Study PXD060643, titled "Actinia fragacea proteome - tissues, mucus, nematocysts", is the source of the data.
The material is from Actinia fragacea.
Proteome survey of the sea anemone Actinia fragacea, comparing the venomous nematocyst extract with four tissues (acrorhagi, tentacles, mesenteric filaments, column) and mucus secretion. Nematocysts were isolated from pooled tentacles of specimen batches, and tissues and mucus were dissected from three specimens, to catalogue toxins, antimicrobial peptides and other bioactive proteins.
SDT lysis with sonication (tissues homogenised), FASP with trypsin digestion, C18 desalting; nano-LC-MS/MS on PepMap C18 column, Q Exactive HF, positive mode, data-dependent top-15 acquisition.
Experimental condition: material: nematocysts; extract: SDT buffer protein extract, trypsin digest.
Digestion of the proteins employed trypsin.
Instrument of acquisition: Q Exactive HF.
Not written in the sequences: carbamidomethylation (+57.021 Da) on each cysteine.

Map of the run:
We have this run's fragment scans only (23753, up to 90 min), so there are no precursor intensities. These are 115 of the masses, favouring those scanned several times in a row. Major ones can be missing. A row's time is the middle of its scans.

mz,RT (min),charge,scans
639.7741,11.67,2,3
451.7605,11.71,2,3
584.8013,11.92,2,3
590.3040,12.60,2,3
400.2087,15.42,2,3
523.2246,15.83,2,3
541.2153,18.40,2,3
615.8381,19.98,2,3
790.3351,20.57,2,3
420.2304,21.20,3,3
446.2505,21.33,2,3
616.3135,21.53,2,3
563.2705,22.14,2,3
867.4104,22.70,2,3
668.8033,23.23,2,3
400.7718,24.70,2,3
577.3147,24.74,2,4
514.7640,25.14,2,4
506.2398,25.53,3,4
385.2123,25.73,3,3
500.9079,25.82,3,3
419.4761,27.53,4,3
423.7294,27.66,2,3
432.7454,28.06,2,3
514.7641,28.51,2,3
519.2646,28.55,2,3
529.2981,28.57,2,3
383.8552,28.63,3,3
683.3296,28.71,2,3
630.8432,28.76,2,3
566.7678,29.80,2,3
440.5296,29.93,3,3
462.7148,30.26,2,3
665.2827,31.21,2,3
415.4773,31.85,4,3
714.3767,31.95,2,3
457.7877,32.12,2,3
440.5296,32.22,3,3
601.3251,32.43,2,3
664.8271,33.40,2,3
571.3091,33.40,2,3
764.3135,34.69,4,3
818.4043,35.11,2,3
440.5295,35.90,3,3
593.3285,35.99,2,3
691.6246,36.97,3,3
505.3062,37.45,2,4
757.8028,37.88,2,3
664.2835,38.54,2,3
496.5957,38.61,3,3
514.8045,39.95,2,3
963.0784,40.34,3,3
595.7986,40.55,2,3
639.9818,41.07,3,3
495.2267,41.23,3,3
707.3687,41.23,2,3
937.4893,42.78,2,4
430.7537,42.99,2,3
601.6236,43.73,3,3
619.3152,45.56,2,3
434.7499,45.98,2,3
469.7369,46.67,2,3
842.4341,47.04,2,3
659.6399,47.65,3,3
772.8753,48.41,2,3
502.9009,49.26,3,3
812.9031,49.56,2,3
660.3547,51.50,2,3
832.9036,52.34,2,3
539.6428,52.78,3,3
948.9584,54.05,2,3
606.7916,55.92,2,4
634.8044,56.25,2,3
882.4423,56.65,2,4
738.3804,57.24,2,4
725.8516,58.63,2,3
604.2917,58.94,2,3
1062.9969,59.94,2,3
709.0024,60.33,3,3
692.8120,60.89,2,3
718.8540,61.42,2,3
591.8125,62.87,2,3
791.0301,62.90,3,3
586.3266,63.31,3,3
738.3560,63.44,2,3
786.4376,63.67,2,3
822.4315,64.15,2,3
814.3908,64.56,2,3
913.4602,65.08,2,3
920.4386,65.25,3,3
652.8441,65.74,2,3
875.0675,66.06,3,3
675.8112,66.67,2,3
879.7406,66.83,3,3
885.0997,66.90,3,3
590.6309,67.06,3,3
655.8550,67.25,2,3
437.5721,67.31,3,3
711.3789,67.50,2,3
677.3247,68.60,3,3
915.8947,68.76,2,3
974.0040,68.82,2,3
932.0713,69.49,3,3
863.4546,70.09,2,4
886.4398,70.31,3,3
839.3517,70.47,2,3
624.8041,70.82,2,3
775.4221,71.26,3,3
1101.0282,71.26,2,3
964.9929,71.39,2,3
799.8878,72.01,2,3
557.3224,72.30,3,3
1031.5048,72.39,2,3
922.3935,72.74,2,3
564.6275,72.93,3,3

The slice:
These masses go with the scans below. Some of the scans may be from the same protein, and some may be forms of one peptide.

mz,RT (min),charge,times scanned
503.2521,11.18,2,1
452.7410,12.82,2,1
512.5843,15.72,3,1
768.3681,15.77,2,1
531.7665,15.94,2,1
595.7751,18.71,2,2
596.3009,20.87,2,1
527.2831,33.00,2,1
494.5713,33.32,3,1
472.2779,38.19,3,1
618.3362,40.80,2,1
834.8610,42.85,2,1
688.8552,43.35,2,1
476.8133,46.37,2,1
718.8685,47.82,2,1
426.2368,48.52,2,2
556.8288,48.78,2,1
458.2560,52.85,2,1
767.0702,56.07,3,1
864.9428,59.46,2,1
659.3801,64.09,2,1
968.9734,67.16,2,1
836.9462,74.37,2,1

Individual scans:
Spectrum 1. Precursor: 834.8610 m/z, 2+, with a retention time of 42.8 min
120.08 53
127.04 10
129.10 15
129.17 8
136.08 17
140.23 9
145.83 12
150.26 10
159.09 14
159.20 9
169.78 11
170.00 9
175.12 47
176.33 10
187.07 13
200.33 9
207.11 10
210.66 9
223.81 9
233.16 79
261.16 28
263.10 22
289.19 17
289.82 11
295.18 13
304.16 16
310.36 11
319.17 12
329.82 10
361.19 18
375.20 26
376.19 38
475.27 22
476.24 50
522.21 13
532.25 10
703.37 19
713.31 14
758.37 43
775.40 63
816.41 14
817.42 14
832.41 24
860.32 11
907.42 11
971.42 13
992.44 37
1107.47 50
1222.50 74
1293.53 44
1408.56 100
Possible sequences:
1. IFDADDCENITAER | 99%
Protein: Uncharacterized protein DDB_G0284459-like (LOC116297728, A0A6P8IAY2, Actinia tenebrosa)
Peak assignments:
F immonium	120.08
y1	175.12
internal DA	187.07
a2	233.16
b2	261.16
internal FD	263.10
y2	304.16
y3	375.20
b3	376.19
y4	476.24
y6	703.37
y7	832.41
y8	992.44
y9	1107.47
y10	1222.50
y11	1293.53
y12	1408.56

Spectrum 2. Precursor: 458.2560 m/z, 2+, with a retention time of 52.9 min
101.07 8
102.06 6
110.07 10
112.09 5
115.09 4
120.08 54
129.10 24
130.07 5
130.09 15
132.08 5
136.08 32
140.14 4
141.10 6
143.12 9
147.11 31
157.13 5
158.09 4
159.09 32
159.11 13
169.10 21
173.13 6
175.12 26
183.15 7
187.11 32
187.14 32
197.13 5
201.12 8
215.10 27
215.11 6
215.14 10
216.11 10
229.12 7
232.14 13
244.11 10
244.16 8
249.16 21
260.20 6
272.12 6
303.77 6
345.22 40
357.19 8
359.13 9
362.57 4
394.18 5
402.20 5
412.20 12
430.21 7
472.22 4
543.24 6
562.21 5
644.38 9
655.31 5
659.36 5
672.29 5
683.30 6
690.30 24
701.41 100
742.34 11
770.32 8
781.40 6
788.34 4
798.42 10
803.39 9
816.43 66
Possible sequences:
1. VDGWLLGR | 99%
Protein: non-specific serine/threonine protein kinase (LOC116303209, A0A6P8INW3, Actinia tenebrosa)
Peak assignments:
R-NH3 immonium	112.09
y1-NH3	158.09
W immonium	159.09
y1	175.12
a2	187.11
b2	215.10
y2-NH3	215.11
internal GW-CO	216.11
y2	232.14
internal GW	244.11
b3	272.12
y3	345.22
internal GWL	357.19
internal DGW	359.13
internal DGWL	472.22
y5	644.38
y6	701.41
y7-H2O	798.42
y7	816.43

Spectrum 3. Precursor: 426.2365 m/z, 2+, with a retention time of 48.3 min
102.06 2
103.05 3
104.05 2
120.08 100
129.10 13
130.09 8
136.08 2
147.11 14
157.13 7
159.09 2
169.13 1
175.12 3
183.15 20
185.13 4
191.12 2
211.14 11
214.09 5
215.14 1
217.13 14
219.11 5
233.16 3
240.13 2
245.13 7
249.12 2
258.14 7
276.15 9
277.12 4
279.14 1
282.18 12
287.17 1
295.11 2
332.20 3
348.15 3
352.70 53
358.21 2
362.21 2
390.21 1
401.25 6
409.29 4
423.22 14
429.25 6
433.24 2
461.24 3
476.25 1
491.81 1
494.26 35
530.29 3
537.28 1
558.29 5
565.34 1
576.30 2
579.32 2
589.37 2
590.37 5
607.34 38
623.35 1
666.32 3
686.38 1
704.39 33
Possible sequences: no reliable match

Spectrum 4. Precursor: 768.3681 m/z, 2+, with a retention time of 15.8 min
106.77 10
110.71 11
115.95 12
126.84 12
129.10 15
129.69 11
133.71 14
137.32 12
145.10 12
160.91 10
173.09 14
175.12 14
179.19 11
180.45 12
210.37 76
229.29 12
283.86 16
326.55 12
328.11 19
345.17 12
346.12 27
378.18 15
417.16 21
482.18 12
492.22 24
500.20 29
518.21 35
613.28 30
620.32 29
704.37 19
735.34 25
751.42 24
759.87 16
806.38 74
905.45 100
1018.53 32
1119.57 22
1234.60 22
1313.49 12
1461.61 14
Possible sequences:
1. ATEDTIVADKNCAK | 90%
Protein: Proteasome subunit beta (LOC116296187, A0A6P8I530, Actinia tenebrosa)
Peak assignments:
y1-H2O	129.10
a2	145.10
b2	173.09
internal TED-H2O	328.11
internal TED	346.12
y3	378.18
b4	417.16
y4	492.22
b5-H2O	500.20
b5	518.21
b6-H2O	613.28
y5	620.32
y6	735.34
y7	806.38
y8	905.45
y9	1018.53
y10	1119.57
y11	1234.60

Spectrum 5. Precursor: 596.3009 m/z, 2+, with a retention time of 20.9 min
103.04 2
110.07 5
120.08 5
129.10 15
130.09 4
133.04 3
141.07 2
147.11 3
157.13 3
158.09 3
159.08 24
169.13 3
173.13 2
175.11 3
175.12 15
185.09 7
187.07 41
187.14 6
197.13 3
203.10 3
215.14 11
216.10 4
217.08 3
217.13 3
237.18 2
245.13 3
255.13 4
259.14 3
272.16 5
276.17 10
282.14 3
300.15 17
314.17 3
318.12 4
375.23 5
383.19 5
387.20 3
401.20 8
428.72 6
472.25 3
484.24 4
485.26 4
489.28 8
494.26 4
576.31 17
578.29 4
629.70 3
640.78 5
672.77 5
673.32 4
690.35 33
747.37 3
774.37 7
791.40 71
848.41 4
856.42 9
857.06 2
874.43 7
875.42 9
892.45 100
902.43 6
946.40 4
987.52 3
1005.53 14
Possible sequences:
1. DALTTNSNVTR | 99%
Protein: non-specific serine/threonine protein kinase (LOC116303209, A0A6P8INW3, Actinia tenebrosa)
Peak assignments:
y1-NH3	158.09
a2	159.08
internal TT-CO	175.11
y1	175.12
internal TT-H2O	185.09
b2	187.07
internal LT-CO	187.14
internal LT-H2O	197.13
internal TT	203.10
internal LT	215.14
internal TN	216.10
y2-NH3	259.14
a3	272.16
y2	276.17
b3-H2O	282.14
b3	300.15
y3	375.23
b4-H2O	383.19
y7-H2O^2	387.20
b4	401.20
y4-NH3	472.25
b5-H2O	484.24
y4	489.28
y9-H2O^2	494.26
y5	576.31
y6-NH3	673.32
y6	690.35
y7-NH3	774.37
y7	791.40
y8-H2O	874.43
y8-NH3	875.42
y8	892.45
y9-H2O	987.52
y9	1005.53

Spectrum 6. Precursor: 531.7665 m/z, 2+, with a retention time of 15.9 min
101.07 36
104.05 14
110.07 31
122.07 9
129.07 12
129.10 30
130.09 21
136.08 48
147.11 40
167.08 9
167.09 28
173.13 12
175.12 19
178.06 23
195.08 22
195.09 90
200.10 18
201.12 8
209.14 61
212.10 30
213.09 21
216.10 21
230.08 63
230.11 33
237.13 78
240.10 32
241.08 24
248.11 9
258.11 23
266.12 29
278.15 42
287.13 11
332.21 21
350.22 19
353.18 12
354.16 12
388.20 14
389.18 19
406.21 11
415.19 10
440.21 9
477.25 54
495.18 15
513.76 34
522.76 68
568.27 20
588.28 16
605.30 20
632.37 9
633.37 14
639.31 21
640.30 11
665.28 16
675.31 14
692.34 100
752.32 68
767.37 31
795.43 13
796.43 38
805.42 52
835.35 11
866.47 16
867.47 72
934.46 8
Possible sequences:
1. QELMEERK | 98%
Protein: TATA element modulatory factor-like (LOC116304229, A0A6P8IUD4, Actinia tenebrosa)
Peak assignments:
a1	101.07
M immonium	104.05
y1-H2O	129.10
y1-NH3	130.09
y1	147.11
a2	230.11
b2-H2O	240.10
b2-NH3	241.08
b2	258.11
b3-H2O	353.18
b3-NH3	354.16
internal EER	415.19
precursor-H2O^2	522.76
y5-NH3	675.31
y5	692.34
y6	805.42
y7	934.46
Apparently also in the isolation window: GHAYTVTGVR (2+, m/z 530.78): y1 175.12, b2 195.09, b3 266.12, y6 632.37, y7 795.43, y8 866.47

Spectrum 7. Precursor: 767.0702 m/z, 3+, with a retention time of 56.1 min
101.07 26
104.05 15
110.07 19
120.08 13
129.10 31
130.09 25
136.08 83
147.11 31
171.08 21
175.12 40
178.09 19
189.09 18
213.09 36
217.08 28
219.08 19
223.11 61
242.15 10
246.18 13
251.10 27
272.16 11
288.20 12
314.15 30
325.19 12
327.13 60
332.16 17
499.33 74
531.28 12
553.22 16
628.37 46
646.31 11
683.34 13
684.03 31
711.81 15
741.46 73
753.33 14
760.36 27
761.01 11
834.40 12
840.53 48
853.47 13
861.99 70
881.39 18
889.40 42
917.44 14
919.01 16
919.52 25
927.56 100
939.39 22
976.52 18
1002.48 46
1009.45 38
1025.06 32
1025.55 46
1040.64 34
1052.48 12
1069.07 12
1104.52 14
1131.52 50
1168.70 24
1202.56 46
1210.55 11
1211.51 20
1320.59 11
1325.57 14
Possible sequences:
1. YSPDNPESLQQLSVIEPVKR | 99%
Protein: DnaJ homolog subfamily C member 3-like (LOC116286379, A0A6P8GZ01, Actinia tenebrosa)
Peak assignments:
Q immonium	101.07
Y immonium	136.08
y1	175.12
internal ES-CO	189.09
internal PD	213.09
internal ES	217.08
a2	223.11
internal LQ	242.15
b2	251.10
internal PDN	327.13
y4	499.33
internal PDNPE	553.22
y5	628.37
internal PESLQQ	683.34
y6	741.46
y7	840.53
y15-NH3^2	853.47
y15^2	861.99
y16^2	919.01
y8	927.56
y17^2	976.52
y18^2	1025.06
y18^2 isotope	1025.55
y9	1040.64
y10	1168.70

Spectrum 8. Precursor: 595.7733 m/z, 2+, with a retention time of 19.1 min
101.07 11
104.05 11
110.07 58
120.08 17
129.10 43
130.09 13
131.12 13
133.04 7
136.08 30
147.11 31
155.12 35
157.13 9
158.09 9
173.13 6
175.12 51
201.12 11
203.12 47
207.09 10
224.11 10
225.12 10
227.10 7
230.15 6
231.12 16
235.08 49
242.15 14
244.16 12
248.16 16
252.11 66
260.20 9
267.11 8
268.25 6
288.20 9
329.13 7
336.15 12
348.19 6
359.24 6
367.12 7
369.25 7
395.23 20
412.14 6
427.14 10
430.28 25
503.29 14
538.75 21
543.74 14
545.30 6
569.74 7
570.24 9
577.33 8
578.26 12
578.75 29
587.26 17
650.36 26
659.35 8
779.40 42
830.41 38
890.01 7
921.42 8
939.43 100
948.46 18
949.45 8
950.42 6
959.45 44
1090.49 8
Possible sequences:
1. NHCEFSQLR | 99%
Protein: Neuronal-specific septin-3-like isoform X1 (LOC116302183, A0A6P8IKI7, Actinia tenebrosa)
Peak assignments:
Q immonium	101.07
H immonium	110.07
F immonium	120.08
C(cam) immonium	133.04
y1-NH3	158.09
y1	175.12
a2	224.11
b2-NH3	235.08
internal QL	242.15
b2	252.11
y2	288.20
b3	412.14
internal HCE	427.14
y4	503.29
y8^2	538.75
precursor-NH3^2	587.26
y5	650.36
y6	779.40
y7-H2O	921.42
y7	939.43

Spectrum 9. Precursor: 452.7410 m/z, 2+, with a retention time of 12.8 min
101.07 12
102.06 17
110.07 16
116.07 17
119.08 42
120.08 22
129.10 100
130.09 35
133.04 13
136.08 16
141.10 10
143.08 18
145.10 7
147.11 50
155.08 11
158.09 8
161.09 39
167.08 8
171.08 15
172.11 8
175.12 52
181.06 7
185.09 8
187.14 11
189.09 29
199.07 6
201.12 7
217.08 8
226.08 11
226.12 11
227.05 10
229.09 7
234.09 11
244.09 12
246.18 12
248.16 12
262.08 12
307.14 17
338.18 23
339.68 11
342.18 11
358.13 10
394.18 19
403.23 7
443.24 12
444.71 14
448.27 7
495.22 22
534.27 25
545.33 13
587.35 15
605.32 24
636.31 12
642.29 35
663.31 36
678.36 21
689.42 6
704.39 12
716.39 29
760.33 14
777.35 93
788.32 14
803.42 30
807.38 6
Possible sequences:
1. TSENNLVK | 99%
Protein: non-specific serine/threonine protein kinase (LOC116303209, A0A6P8INW3, Actinia tenebrosa)
Peak assignments:
E immonium	102.06
y1-H2O	129.10
y1-NH3	130.09
y1	147.11
a2	161.09
b2-H2O	171.08
b2	189.09
y2	246.18
internal NNL	342.18
internal ENN	358.13
y5	587.35
y6	716.39
y7	803.42

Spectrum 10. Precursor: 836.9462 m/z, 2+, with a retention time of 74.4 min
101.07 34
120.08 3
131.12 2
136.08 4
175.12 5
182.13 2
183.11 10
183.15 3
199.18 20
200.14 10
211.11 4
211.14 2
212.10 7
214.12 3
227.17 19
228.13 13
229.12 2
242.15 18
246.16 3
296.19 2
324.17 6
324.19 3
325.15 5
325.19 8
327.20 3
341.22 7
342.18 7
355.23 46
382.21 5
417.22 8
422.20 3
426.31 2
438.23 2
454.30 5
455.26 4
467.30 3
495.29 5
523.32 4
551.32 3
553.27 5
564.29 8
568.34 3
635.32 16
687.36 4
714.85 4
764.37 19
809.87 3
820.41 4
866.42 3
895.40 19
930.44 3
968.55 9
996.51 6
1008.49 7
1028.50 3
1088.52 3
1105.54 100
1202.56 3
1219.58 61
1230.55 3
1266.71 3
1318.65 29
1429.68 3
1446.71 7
Possible sequences:
1. ILQVNPLMEAFGNAR | 99%
Protein: non-specific serine/threonine protein kinase (LOC116303209, A0A6P8INW3, Actinia tenebrosa)
Peak assignments:
Q immonium	101.07
F immonium	120.08
y1	175.12
internal PL-CO	183.15
a2	199.18
internal QV-CO	200.14
internal PL	211.14
internal NP	212.10
internal VN	214.12
b2	227.17
internal QV	228.13
internal LQ	242.15
y2	246.16
internal NPL	325.19
internal LQV	341.22
internal QVN	342.18
b3	355.23
y4	417.22
a4	426.31
b4	454.30
internal LQVN	455.26
b5-NH3	551.32
y10^2	553.27
y5	564.29
b5	568.34
y6	635.32
y13-H2O^2	714.85
y7	764.37
y8	895.40
y9	1008.49
y10-NH3	1088.52
y10	1105.54
y11-NH3	1202.56
y11	1219.58
y12	1318.65
y13-NH3	1429.68
y13	1446.71

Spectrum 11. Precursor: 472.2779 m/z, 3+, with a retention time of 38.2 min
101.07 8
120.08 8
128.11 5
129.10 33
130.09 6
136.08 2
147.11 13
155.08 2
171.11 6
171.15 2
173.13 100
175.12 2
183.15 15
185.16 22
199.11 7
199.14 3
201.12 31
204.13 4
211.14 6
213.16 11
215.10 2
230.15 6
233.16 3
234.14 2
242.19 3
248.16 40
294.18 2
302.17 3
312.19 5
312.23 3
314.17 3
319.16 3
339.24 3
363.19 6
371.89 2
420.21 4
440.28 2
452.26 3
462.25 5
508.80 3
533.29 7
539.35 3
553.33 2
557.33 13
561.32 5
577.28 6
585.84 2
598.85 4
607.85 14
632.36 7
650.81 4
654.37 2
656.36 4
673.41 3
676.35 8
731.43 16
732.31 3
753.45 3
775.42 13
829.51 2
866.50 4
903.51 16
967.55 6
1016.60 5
Possible sequences:
1. TVTPIKVDVVDTK | 99%
Protein: Proteasome subunit beta (LOC116296187, A0A6P8I530, Actinia tenebrosa)
Peak assignments:
y1-H2O	129.10
y1-NH3	130.09
y1	147.11
internal TP-CO	171.11
internal VV-CO	171.15
a2	173.13
internal PI-CO	183.15
internal TP	199.11
internal VV	199.14
b2	201.12
internal PI	211.14
internal VD	215.10
y2-H2O	230.15
internal IK	242.19
y2	248.16
b3	302.17
b6-NH3^2	312.19
internal VDV	314.17
internal PIK	339.24
y3	363.19
y10^3	371.89
internal TPIK	440.28
y8^2	452.26
y4	462.25
y9^2	508.80
internal PIKVD	553.33
y10^2	557.33
y5	561.32
y11-H2O^2	598.85
y11^2	607.85
y6	676.35
y7	775.42
y8	903.51
y9	1016.60

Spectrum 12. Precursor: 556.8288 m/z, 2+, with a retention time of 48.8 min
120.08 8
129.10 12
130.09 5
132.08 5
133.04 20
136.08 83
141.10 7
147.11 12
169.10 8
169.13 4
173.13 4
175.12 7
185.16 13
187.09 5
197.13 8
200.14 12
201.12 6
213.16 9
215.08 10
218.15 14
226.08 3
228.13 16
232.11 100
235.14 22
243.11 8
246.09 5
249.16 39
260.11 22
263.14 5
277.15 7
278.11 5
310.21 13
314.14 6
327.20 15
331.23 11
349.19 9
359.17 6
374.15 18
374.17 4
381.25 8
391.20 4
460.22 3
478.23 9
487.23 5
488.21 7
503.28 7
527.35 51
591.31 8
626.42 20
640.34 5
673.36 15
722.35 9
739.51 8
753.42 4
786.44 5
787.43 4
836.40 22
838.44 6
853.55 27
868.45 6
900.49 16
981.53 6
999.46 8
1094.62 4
Possible sequences:
1. CVNIVPVIAK | 99%
Protein: Neuronal-specific septin-3-like isoform X1 (LOC116302183, A0A6P8IKI7, Actinia tenebrosa)
Peak assignments:
y1-H2O	129.10
y1-NH3	130.09
a1	133.04
y1	147.11
y2-H2O	200.14
y2-NH3	201.12
y2	218.15
a2	232.11
b2	260.11
internal IVP	310.21
internal VNI	327.20
y3	331.23
b3	374.15
internal PVIA	381.25
b4	487.23
y5	527.35
y6	626.42
y7	739.51
y8	853.55
Apparently also in the isolation window: LYNMIEMAK (2+, m/z 556.78): b2 277.15, y3 349.19, b3 391.20, y4 478.23, y5 591.31, y6 722.35, y7 836.40, y8 999.46

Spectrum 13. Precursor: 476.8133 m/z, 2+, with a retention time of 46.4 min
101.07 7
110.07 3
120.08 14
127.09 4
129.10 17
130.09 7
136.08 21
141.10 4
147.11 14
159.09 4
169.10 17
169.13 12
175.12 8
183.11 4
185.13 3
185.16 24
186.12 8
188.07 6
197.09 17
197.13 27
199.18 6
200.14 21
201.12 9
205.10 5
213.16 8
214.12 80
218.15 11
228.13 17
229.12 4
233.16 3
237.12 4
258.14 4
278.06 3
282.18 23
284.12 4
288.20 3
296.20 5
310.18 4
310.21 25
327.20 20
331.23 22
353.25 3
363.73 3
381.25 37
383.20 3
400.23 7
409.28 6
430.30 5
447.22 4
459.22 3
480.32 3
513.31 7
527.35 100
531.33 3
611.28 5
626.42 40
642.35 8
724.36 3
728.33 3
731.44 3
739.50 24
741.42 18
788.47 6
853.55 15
Compared with scan 12, the neutral mass is about 160.03 Da lighter. The peaks in common include that scan's y1, y2, y3, y5, y6, y7 and y8. Shifted by that mass: that scan's b3 to 214.12 (b2 here), b4 to 327.20 (b3 here).
Possible sequences:
1. VNIVPVIAK | 99%
Protein: Neuronal-specific septin-3-like isoform X1 (LOC116302183, A0A6P8IKI7, Actinia tenebrosa)
Peak assignments:
y1-H2O	129.10
y1-NH3	130.09
y1	147.11
internal VP-CO	169.13
internal IA	185.13
internal IV-CO	185.16
a2	186.12
b2-NH3	197.09
internal VP	197.13
y2-H2O	200.14
y2-NH3	201.12
internal IV	213.16
b2	214.12
y2	218.15
internal NI	228.13
internal VPV	296.20
b3-NH3	310.18
internal IVP	310.21
b3	327.20
y3	331.23
internal PVIA	381.25
internal IVPV	409.28
y4	430.30
y5	527.35
y6	626.42
y7	739.50
y8	853.55

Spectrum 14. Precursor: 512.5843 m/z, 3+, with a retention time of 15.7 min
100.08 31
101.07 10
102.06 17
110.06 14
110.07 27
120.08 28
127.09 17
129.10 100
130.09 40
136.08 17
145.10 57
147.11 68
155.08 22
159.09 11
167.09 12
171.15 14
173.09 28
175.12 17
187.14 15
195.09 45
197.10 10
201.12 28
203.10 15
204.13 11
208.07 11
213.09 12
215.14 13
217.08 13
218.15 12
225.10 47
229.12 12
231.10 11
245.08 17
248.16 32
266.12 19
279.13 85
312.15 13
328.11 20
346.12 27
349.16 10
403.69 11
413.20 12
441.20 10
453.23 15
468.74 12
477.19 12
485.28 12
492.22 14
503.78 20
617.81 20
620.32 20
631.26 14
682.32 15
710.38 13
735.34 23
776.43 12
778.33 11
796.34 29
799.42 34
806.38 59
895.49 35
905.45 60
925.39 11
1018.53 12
The same neutral mass as scan 4, at another charge and at about the same time. Recurring here: scan 4's b2, y4, y5, y6, y7, y8 and y9.
Possible sequences:
1. ATEDTIVADKNCAK | 99%
Protein: Proteasome subunit beta (LOC116296187, A0A6P8I530, Actinia tenebrosa)
Peak assignments:
E immonium	102.06
y1-H2O	129.10
y1-NH3	130.09
a2	145.10
y1	147.11
b2-H2O	155.08
b2	173.09
y2-NH3	201.12
y2	218.15
internal TED-H2O	328.11
internal TED	346.12
y7^2	403.69
y8^2	453.23
y4	492.22
y11^2	617.81
y5	620.32
y12^2	682.32
y6	735.34
y7	806.38
y8	905.45
y9	1018.53

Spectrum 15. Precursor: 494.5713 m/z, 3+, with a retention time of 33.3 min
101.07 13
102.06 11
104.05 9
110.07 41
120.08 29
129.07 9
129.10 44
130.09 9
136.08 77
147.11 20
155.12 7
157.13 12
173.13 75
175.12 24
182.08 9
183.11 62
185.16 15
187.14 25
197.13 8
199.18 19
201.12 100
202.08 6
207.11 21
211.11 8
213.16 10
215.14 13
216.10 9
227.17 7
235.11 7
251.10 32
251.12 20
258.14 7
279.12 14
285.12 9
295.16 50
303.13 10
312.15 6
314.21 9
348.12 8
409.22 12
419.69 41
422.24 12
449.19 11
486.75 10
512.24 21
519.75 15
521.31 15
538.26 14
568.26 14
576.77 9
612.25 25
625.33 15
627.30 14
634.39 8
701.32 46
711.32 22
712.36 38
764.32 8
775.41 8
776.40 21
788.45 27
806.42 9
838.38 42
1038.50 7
Possible sequences:
1. EVTNSIHYESFR | 99%
Protein: Neuronal-specific septin-3-like isoform X1 (LOC116302183, A0A6P8IKI7, Actinia tenebrosa)
Peak assignments:
a1	102.06
H immonium	110.07
F immonium	120.08
Y immonium	136.08
y1	175.12
a2	201.12
b2-H2O	211.11
internal TNS-H2O	285.12
internal TNS	303.13
b3-H2O	312.15
y3	409.22
y6^2	419.69
y8^2	519.75
y4	538.26
y9-NH3^2	568.26
y9^2	576.77
y10^2	627.30
y5	701.32
y6	838.38
y8	1038.50

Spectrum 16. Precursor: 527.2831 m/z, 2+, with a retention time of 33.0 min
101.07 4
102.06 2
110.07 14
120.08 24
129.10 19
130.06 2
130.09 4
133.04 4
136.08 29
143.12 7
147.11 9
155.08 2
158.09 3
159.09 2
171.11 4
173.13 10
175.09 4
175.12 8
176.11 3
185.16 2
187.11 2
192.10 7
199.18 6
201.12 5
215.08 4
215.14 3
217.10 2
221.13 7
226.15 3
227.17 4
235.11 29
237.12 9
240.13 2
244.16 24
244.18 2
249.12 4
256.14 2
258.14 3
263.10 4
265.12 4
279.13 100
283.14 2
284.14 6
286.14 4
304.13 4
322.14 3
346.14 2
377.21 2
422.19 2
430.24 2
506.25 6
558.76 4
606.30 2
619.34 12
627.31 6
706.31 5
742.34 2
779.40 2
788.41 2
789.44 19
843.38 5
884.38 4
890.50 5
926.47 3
Possible sequences:
1. YTGILETTR | 99%
Protein: non-specific serine/threonine protein kinase (LOC116303209, A0A6P8INW3, Actinia tenebrosa)
Peak assignments:
E immonium	102.06
Y immonium	136.08
y1-NH3	158.09
y1	175.12
a2	237.12
b2	265.12
b3-H2O	304.13
b3	322.14
y3	377.21
y4	506.25
y5	619.34
y7	789.44
y8	890.50

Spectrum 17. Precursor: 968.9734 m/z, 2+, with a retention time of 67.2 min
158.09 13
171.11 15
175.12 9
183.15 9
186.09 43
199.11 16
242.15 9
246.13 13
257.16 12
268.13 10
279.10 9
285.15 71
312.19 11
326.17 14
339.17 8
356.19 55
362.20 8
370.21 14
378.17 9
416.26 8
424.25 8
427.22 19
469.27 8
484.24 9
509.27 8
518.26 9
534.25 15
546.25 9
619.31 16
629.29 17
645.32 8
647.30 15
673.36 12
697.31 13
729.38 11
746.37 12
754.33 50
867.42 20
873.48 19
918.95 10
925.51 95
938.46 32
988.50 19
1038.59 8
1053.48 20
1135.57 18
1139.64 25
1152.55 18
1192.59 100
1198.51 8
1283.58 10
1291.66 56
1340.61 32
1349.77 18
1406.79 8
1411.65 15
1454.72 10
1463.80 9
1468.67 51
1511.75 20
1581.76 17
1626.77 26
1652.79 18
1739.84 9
Possible sequences:
1. NAVALGAGMVDALGYGDNTK | 99%
Protein: Glycerol-3-phosphate dehydrogenase [NAD(+)] (LOC116306002, A0A6P8IWV4, Actinia tenebrosa)
Peak assignments:
a2	158.09
internal AV	171.11
b2	186.09
internal AVA	242.15
a3	257.16
b3-NH3	268.13
b3	285.15
b4-NH3	339.17
b4	356.19
y3	362.20
b5	469.27
b6-NH3	509.27
y5	534.25
y6	697.31
y7	754.33
y8	867.42
y9	938.46
y10	1053.48
y11	1152.55
y12	1283.58
y13	1340.61
y14	1411.65
y15	1468.67
y16	1581.76
y17	1652.79

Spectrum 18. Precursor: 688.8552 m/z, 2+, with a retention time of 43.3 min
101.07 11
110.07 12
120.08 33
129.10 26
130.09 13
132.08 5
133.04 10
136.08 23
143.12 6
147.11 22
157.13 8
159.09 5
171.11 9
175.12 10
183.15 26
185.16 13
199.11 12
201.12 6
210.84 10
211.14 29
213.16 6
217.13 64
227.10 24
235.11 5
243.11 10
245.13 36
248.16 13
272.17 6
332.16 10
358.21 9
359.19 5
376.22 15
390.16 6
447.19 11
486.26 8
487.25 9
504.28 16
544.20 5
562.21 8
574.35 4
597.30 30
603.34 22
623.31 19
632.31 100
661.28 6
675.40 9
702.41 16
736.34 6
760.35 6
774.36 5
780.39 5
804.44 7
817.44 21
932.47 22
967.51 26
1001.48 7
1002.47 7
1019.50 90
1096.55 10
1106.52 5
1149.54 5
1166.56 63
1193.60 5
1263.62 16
Possible sequences:
1. IPFSDDVVQQTK | 99%
Protein: Uncharacterized protein LOC116288082 (LOC116288082, A0A6P8H5D8, Actinia tenebrosa)
Peak assignments:
Q immonium	101.07
F immonium	120.08
y1-H2O	129.10
y1-NH3	130.09
y1	147.11
a2	183.15
b2	211.14
internal PF-CO	217.13
internal FS	235.11
internal PF	245.13
y2	248.16
internal PFS	332.16
b3	358.21
y3-NH3	359.19
y3	376.22
internal PFSD	447.19
y4-H2O	486.26
y4-NH3	487.25
y4	504.28
internal PFSDD	562.21
y5	603.34
y11-H2O^2	623.31
y11^2	632.31
internal PFSDDV	661.28
y6	702.41
b7	774.36
y7	817.44
y8	932.47
b9	1001.48
y9-NH3	1002.47
y9	1019.50
y10-NH3	1149.54
y10	1166.56
y11	1263.62

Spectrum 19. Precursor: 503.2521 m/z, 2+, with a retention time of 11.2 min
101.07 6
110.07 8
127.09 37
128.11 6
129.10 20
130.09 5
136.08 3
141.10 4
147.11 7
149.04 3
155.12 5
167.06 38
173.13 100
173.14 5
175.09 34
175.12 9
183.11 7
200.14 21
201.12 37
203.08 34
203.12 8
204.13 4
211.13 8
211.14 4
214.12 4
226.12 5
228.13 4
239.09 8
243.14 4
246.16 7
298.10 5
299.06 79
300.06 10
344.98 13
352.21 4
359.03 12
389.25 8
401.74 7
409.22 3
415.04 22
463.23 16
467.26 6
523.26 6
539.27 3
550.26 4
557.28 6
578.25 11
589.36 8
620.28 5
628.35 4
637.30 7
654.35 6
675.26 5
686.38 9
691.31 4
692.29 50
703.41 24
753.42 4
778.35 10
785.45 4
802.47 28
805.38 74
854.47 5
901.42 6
Possible sequences:
1. TVINDNSSR | 99%
Protein: non-specific serine/threonine protein kinase (LOC116303209, A0A6P8INW3, Actinia tenebrosa)
Peak assignments:
a2	173.13
y1	175.12
b2-H2O	183.11
b2	201.12
y4	463.23
y5	578.25
y6-NH3	675.26
y6	692.29
y7	805.38
Apparently also in the isolation window: RGQNTVTVSPSHVK (3+, m/z 503.94): y1 147.11, b5 557.28, y6 654.35, y7 753.42, y8 854.47

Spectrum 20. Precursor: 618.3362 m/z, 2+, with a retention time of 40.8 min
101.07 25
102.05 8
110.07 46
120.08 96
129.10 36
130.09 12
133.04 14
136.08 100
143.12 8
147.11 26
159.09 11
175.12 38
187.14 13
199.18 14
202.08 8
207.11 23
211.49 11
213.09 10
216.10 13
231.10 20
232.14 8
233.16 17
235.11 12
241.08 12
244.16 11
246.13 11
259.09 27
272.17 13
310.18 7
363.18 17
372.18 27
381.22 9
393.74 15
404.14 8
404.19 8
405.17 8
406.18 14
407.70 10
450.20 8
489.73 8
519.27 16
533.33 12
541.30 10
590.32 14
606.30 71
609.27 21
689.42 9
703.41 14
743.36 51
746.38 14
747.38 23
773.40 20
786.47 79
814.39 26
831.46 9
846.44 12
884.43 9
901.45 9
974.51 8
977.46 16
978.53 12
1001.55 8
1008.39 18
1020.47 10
Possible sequences:
1. FSNTPGVSLSVK | 90%
Protein: Uncharacterized protein LOC116302031 (LOC116302031, A0A6P8IJK2, Actinia tenebrosa)
Peak assignments:
F immonium	120.08
y1-H2O	129.10
y1-NH3	130.09
y1	147.11
a2	207.11
b2	235.11
y8^2	393.74
b4	450.20
y5	533.33
y7	689.42
y8	786.47

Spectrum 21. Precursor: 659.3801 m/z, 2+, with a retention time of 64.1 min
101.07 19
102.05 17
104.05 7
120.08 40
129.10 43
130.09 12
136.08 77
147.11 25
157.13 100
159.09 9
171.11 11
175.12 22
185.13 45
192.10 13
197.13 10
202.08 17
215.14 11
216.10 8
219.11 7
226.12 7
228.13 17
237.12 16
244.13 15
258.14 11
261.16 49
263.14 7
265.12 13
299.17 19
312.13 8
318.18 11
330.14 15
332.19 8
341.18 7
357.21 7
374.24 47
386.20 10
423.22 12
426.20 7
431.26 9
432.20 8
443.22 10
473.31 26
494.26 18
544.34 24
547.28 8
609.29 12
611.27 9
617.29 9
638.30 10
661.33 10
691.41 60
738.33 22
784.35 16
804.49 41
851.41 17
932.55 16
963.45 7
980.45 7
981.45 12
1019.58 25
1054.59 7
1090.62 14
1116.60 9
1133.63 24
Possible sequences:
1. ALNSQIFAVLNK | 99%
Protein: Cytoplasmic FMR1-interacting protein (LOC116287220, A0A6P8HAN4, Actinia tenebrosa)
Peak assignments:
Q immonium	101.07
F immonium	120.08
y1-H2O	129.10
y1-NH3	130.09
y1	147.11
a2	157.13
internal AV	171.11
b2	185.13
internal NS	202.08
internal SQ	216.10
internal FA	219.11
internal LN	228.13
y2-NH3	244.13
y2	261.16
b3	299.17
internal NSQ-H2O	312.13
internal FAV	318.18
internal NSQ	330.14
internal IFA	332.19
y3-NH3	357.21
y3	374.24
b4	386.20
internal IFAV	431.26
internal LNSQ	443.22
y4	473.31
y5	544.34
y6	691.41
y7	804.49
y8	932.55
y9	1019.58
y10-NH3	1116.60
y10	1133.63
Apparently also in the isolation window: YTFKDEPLEIEDAFEK (3+, m/z 658.65): b2 265.12, y3 423.22, y4 494.26, y5 609.29, y6 738.33, b6 784.35, y7 851.41, y8 980.45

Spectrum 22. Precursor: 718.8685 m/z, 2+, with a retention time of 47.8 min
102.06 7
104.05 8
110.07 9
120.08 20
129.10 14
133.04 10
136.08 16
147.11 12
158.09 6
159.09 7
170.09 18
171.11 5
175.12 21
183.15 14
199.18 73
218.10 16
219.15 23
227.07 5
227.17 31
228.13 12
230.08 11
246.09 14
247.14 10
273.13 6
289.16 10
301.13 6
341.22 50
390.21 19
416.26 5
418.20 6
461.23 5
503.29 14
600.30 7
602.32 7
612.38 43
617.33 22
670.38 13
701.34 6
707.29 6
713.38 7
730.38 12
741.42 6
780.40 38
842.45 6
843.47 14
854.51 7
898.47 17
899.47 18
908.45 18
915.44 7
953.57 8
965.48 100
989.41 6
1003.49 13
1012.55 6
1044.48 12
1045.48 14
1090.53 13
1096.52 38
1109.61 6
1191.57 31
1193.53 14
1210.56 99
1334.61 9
Possible sequences:
1. IINMGQYNLTNR | 99%
Protein: Cytoplasmic FMR1-interacting protein (LOC116287220, A0A6P8HAN4, Actinia tenebrosa)
Peak assignments:
M immonium	104.05
Y immonium	136.08
y1-NH3	158.09
y1	175.12
a2	199.18
internal NM-CO	218.10
b2	227.17
internal IN	228.13
internal NM	246.09
y2	289.16
b3	341.22
y3	390.21
y4	503.29
y5	617.33
y6	780.40
y7	908.45
y8	965.48
y9	1096.52
y10-NH3	1193.53
y10	1210.56
Apparently also in the isolation window: TPNGIVLAPAQLNK (2+, m/z 718.42): y1 147.11, y6 670.38, y7 741.42, y8 854.51, y9 953.57

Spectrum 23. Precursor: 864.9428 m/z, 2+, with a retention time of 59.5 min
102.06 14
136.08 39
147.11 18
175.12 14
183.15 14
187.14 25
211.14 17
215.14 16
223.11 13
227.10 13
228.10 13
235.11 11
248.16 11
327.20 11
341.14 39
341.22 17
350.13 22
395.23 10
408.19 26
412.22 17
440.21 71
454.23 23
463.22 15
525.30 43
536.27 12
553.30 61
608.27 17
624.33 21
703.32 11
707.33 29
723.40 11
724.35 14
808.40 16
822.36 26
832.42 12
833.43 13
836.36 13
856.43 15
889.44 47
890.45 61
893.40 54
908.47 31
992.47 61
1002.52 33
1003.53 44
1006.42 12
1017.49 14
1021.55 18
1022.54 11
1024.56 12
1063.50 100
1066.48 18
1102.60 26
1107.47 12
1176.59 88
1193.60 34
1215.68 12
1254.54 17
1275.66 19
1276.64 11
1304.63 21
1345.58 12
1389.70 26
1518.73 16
Possible sequences:
1. IPENVIAVADVAECTK | 99%
Protein: Glycerol-3-phosphate dehydrogenase [NAD(+)] (LOC116306002, A0A6P8IWV4, Actinia tenebrosa)
Peak assignments:
E immonium	102.06
y1	147.11
a2	183.15
b2	211.14
internal PE	227.10
y2	248.16
internal NVI	327.20
internal PEN	341.14
y3	408.19
internal PENV	440.21
b4	454.23
a5	525.30
b5-NH3	536.27
b5	553.30
y5	608.27
internal PENVIA	624.33
y6	707.33
y15^2	808.40
y7	822.36
precursor-NH3^2	856.43
y8	893.40
y9	992.47
b10	1022.54
y10	1063.50
y11	1176.59
y12	1275.66
y13	1389.70
y14	1518.73

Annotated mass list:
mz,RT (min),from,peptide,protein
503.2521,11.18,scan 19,TVINDNSSR,non-specific serine/threonine protein kinase (A0A6P8INW3)
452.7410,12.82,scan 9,TSENNLVK,non-specific serine/threonine protein kinase (A0A6P8INW3)
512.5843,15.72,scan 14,ATEDTIVADKNCAK,Proteasome subunit beta (A0A6P8I530)
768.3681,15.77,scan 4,ATEDTIVADKNCAK,Proteasome subunit beta (A0A6P8I530)
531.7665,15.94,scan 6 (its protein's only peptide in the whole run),QELMEERK,TATA element modulatory factor-like (A0A6P8IUD4) (rests on one peptide)
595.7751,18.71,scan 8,NHCEFSQLR,Neuronal-specific septin-3-like isoform X1 (A0A6P8IKI7)
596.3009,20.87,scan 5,DALTTNSNVTR,non-specific serine/threonine protein kinase (A0A6P8INW3)
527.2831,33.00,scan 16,YTGILETTR,non-specific serine/threonine protein kinase (A0A6P8INW3)
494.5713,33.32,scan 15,EVTNSIHYESFR,Neuronal-specific septin-3-like isoform X1 (A0A6P8IKI7)
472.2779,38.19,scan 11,TVTPIKVDVVDTK,Proteasome subunit beta (A0A6P8I530)
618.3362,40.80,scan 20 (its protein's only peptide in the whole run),FSNTPGVSLSVK,Uncharacterized protein LOC116302031 (A0A6P8IJK2) (rests on one peptide)
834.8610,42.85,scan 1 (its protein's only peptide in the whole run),IFDADDCENITAER,Uncharacterized protein DDB_G0284459-like (A0A6P8IAY2) (rests on one peptide)
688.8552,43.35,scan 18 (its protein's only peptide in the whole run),IPFSDDVVQQTK,Uncharacterized protein LOC116288082 (A0A6P8H5D8) (rests on one peptide)
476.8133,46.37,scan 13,VNIVPVIAK,Neuronal-specific septin-3-like isoform X1 (A0A6P8IKI7)
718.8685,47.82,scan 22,IINMGQYNLTNR,Cytoplasmic FMR1-interacting protein (A0A6P8HAN4)
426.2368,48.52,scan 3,no label,-
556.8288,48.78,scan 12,CVNIVPVIAK,Neuronal-specific septin-3-like isoform X1 (A0A6P8IKI7)
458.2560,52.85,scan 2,VDGWLLGR,non-specific serine/threonine protein kinase (A0A6P8INW3)
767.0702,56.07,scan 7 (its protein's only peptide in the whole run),YSPDNPESLQQLSVIEPVKR,DnaJ homolog subfamily C member 3-like (A0A6P8GZ01) (rests on one peptide)
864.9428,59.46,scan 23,IPENVIAVADVAECTK,Glycerol-3-phosphate dehydrogenase [NAD(+)] (A0A6P8IWV4)
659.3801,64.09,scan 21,ALNSQIFAVLNK,Cytoplasmic FMR1-interacting protein (A0A6P8HAN4)
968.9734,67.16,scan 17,NAVALGAGMVDALGYGDNTK,Glycerol-3-phosphate dehydrogenase [NAD(+)] (A0A6P8IWV4)
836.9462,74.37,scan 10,ILQVNPLMEAFGNAR,non-specific serine/threonine protein kinase (A0A6P8INW3)

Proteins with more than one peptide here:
- Scans 2, 5, 9, 10, 16 and 19: 6 peptides of non-specific serine/threonine protein kinase (LOC116303209, A0A6P8INW3, Actinia tenebrosa). These scans cover residues 296-319, 481-491, 695-702, 818-826 and 872-879 of its 1606 residues.
- Scans 4, 11 and 14: 2 peptides of Proteasome subunit beta (LOC116296187, A0A6P8I530, Actinia tenebrosa). These scans cover residues 62-75 and 257-269 of its 279 residues.
- Scans 8, 12, 13 and 15: 4 peptides of Neuronal-specific septin-3-like isoform X1 (LOC116302183, A0A6P8IKI7, Actinia tenebrosa). These scans cover residues 255-264, 349-357 and 370-381 of its 406 residues.
- Scans 17 and 23: 2 peptides of Glycerol-3-phosphate dehydrogenase [NAD(+)] (LOC116306002, A0A6P8IWV4, Actinia tenebrosa). These scans cover residues 73-88 and 251-270 of its 391 residues.
- Scans 21 and 22: 2 peptides of Cytoplasmic FMR1-interacting protein (LOC116287220, A0A6P8HAN4, Actinia tenebrosa). These scans cover residues 341-352 and 1215-1226 of its 1253 residues.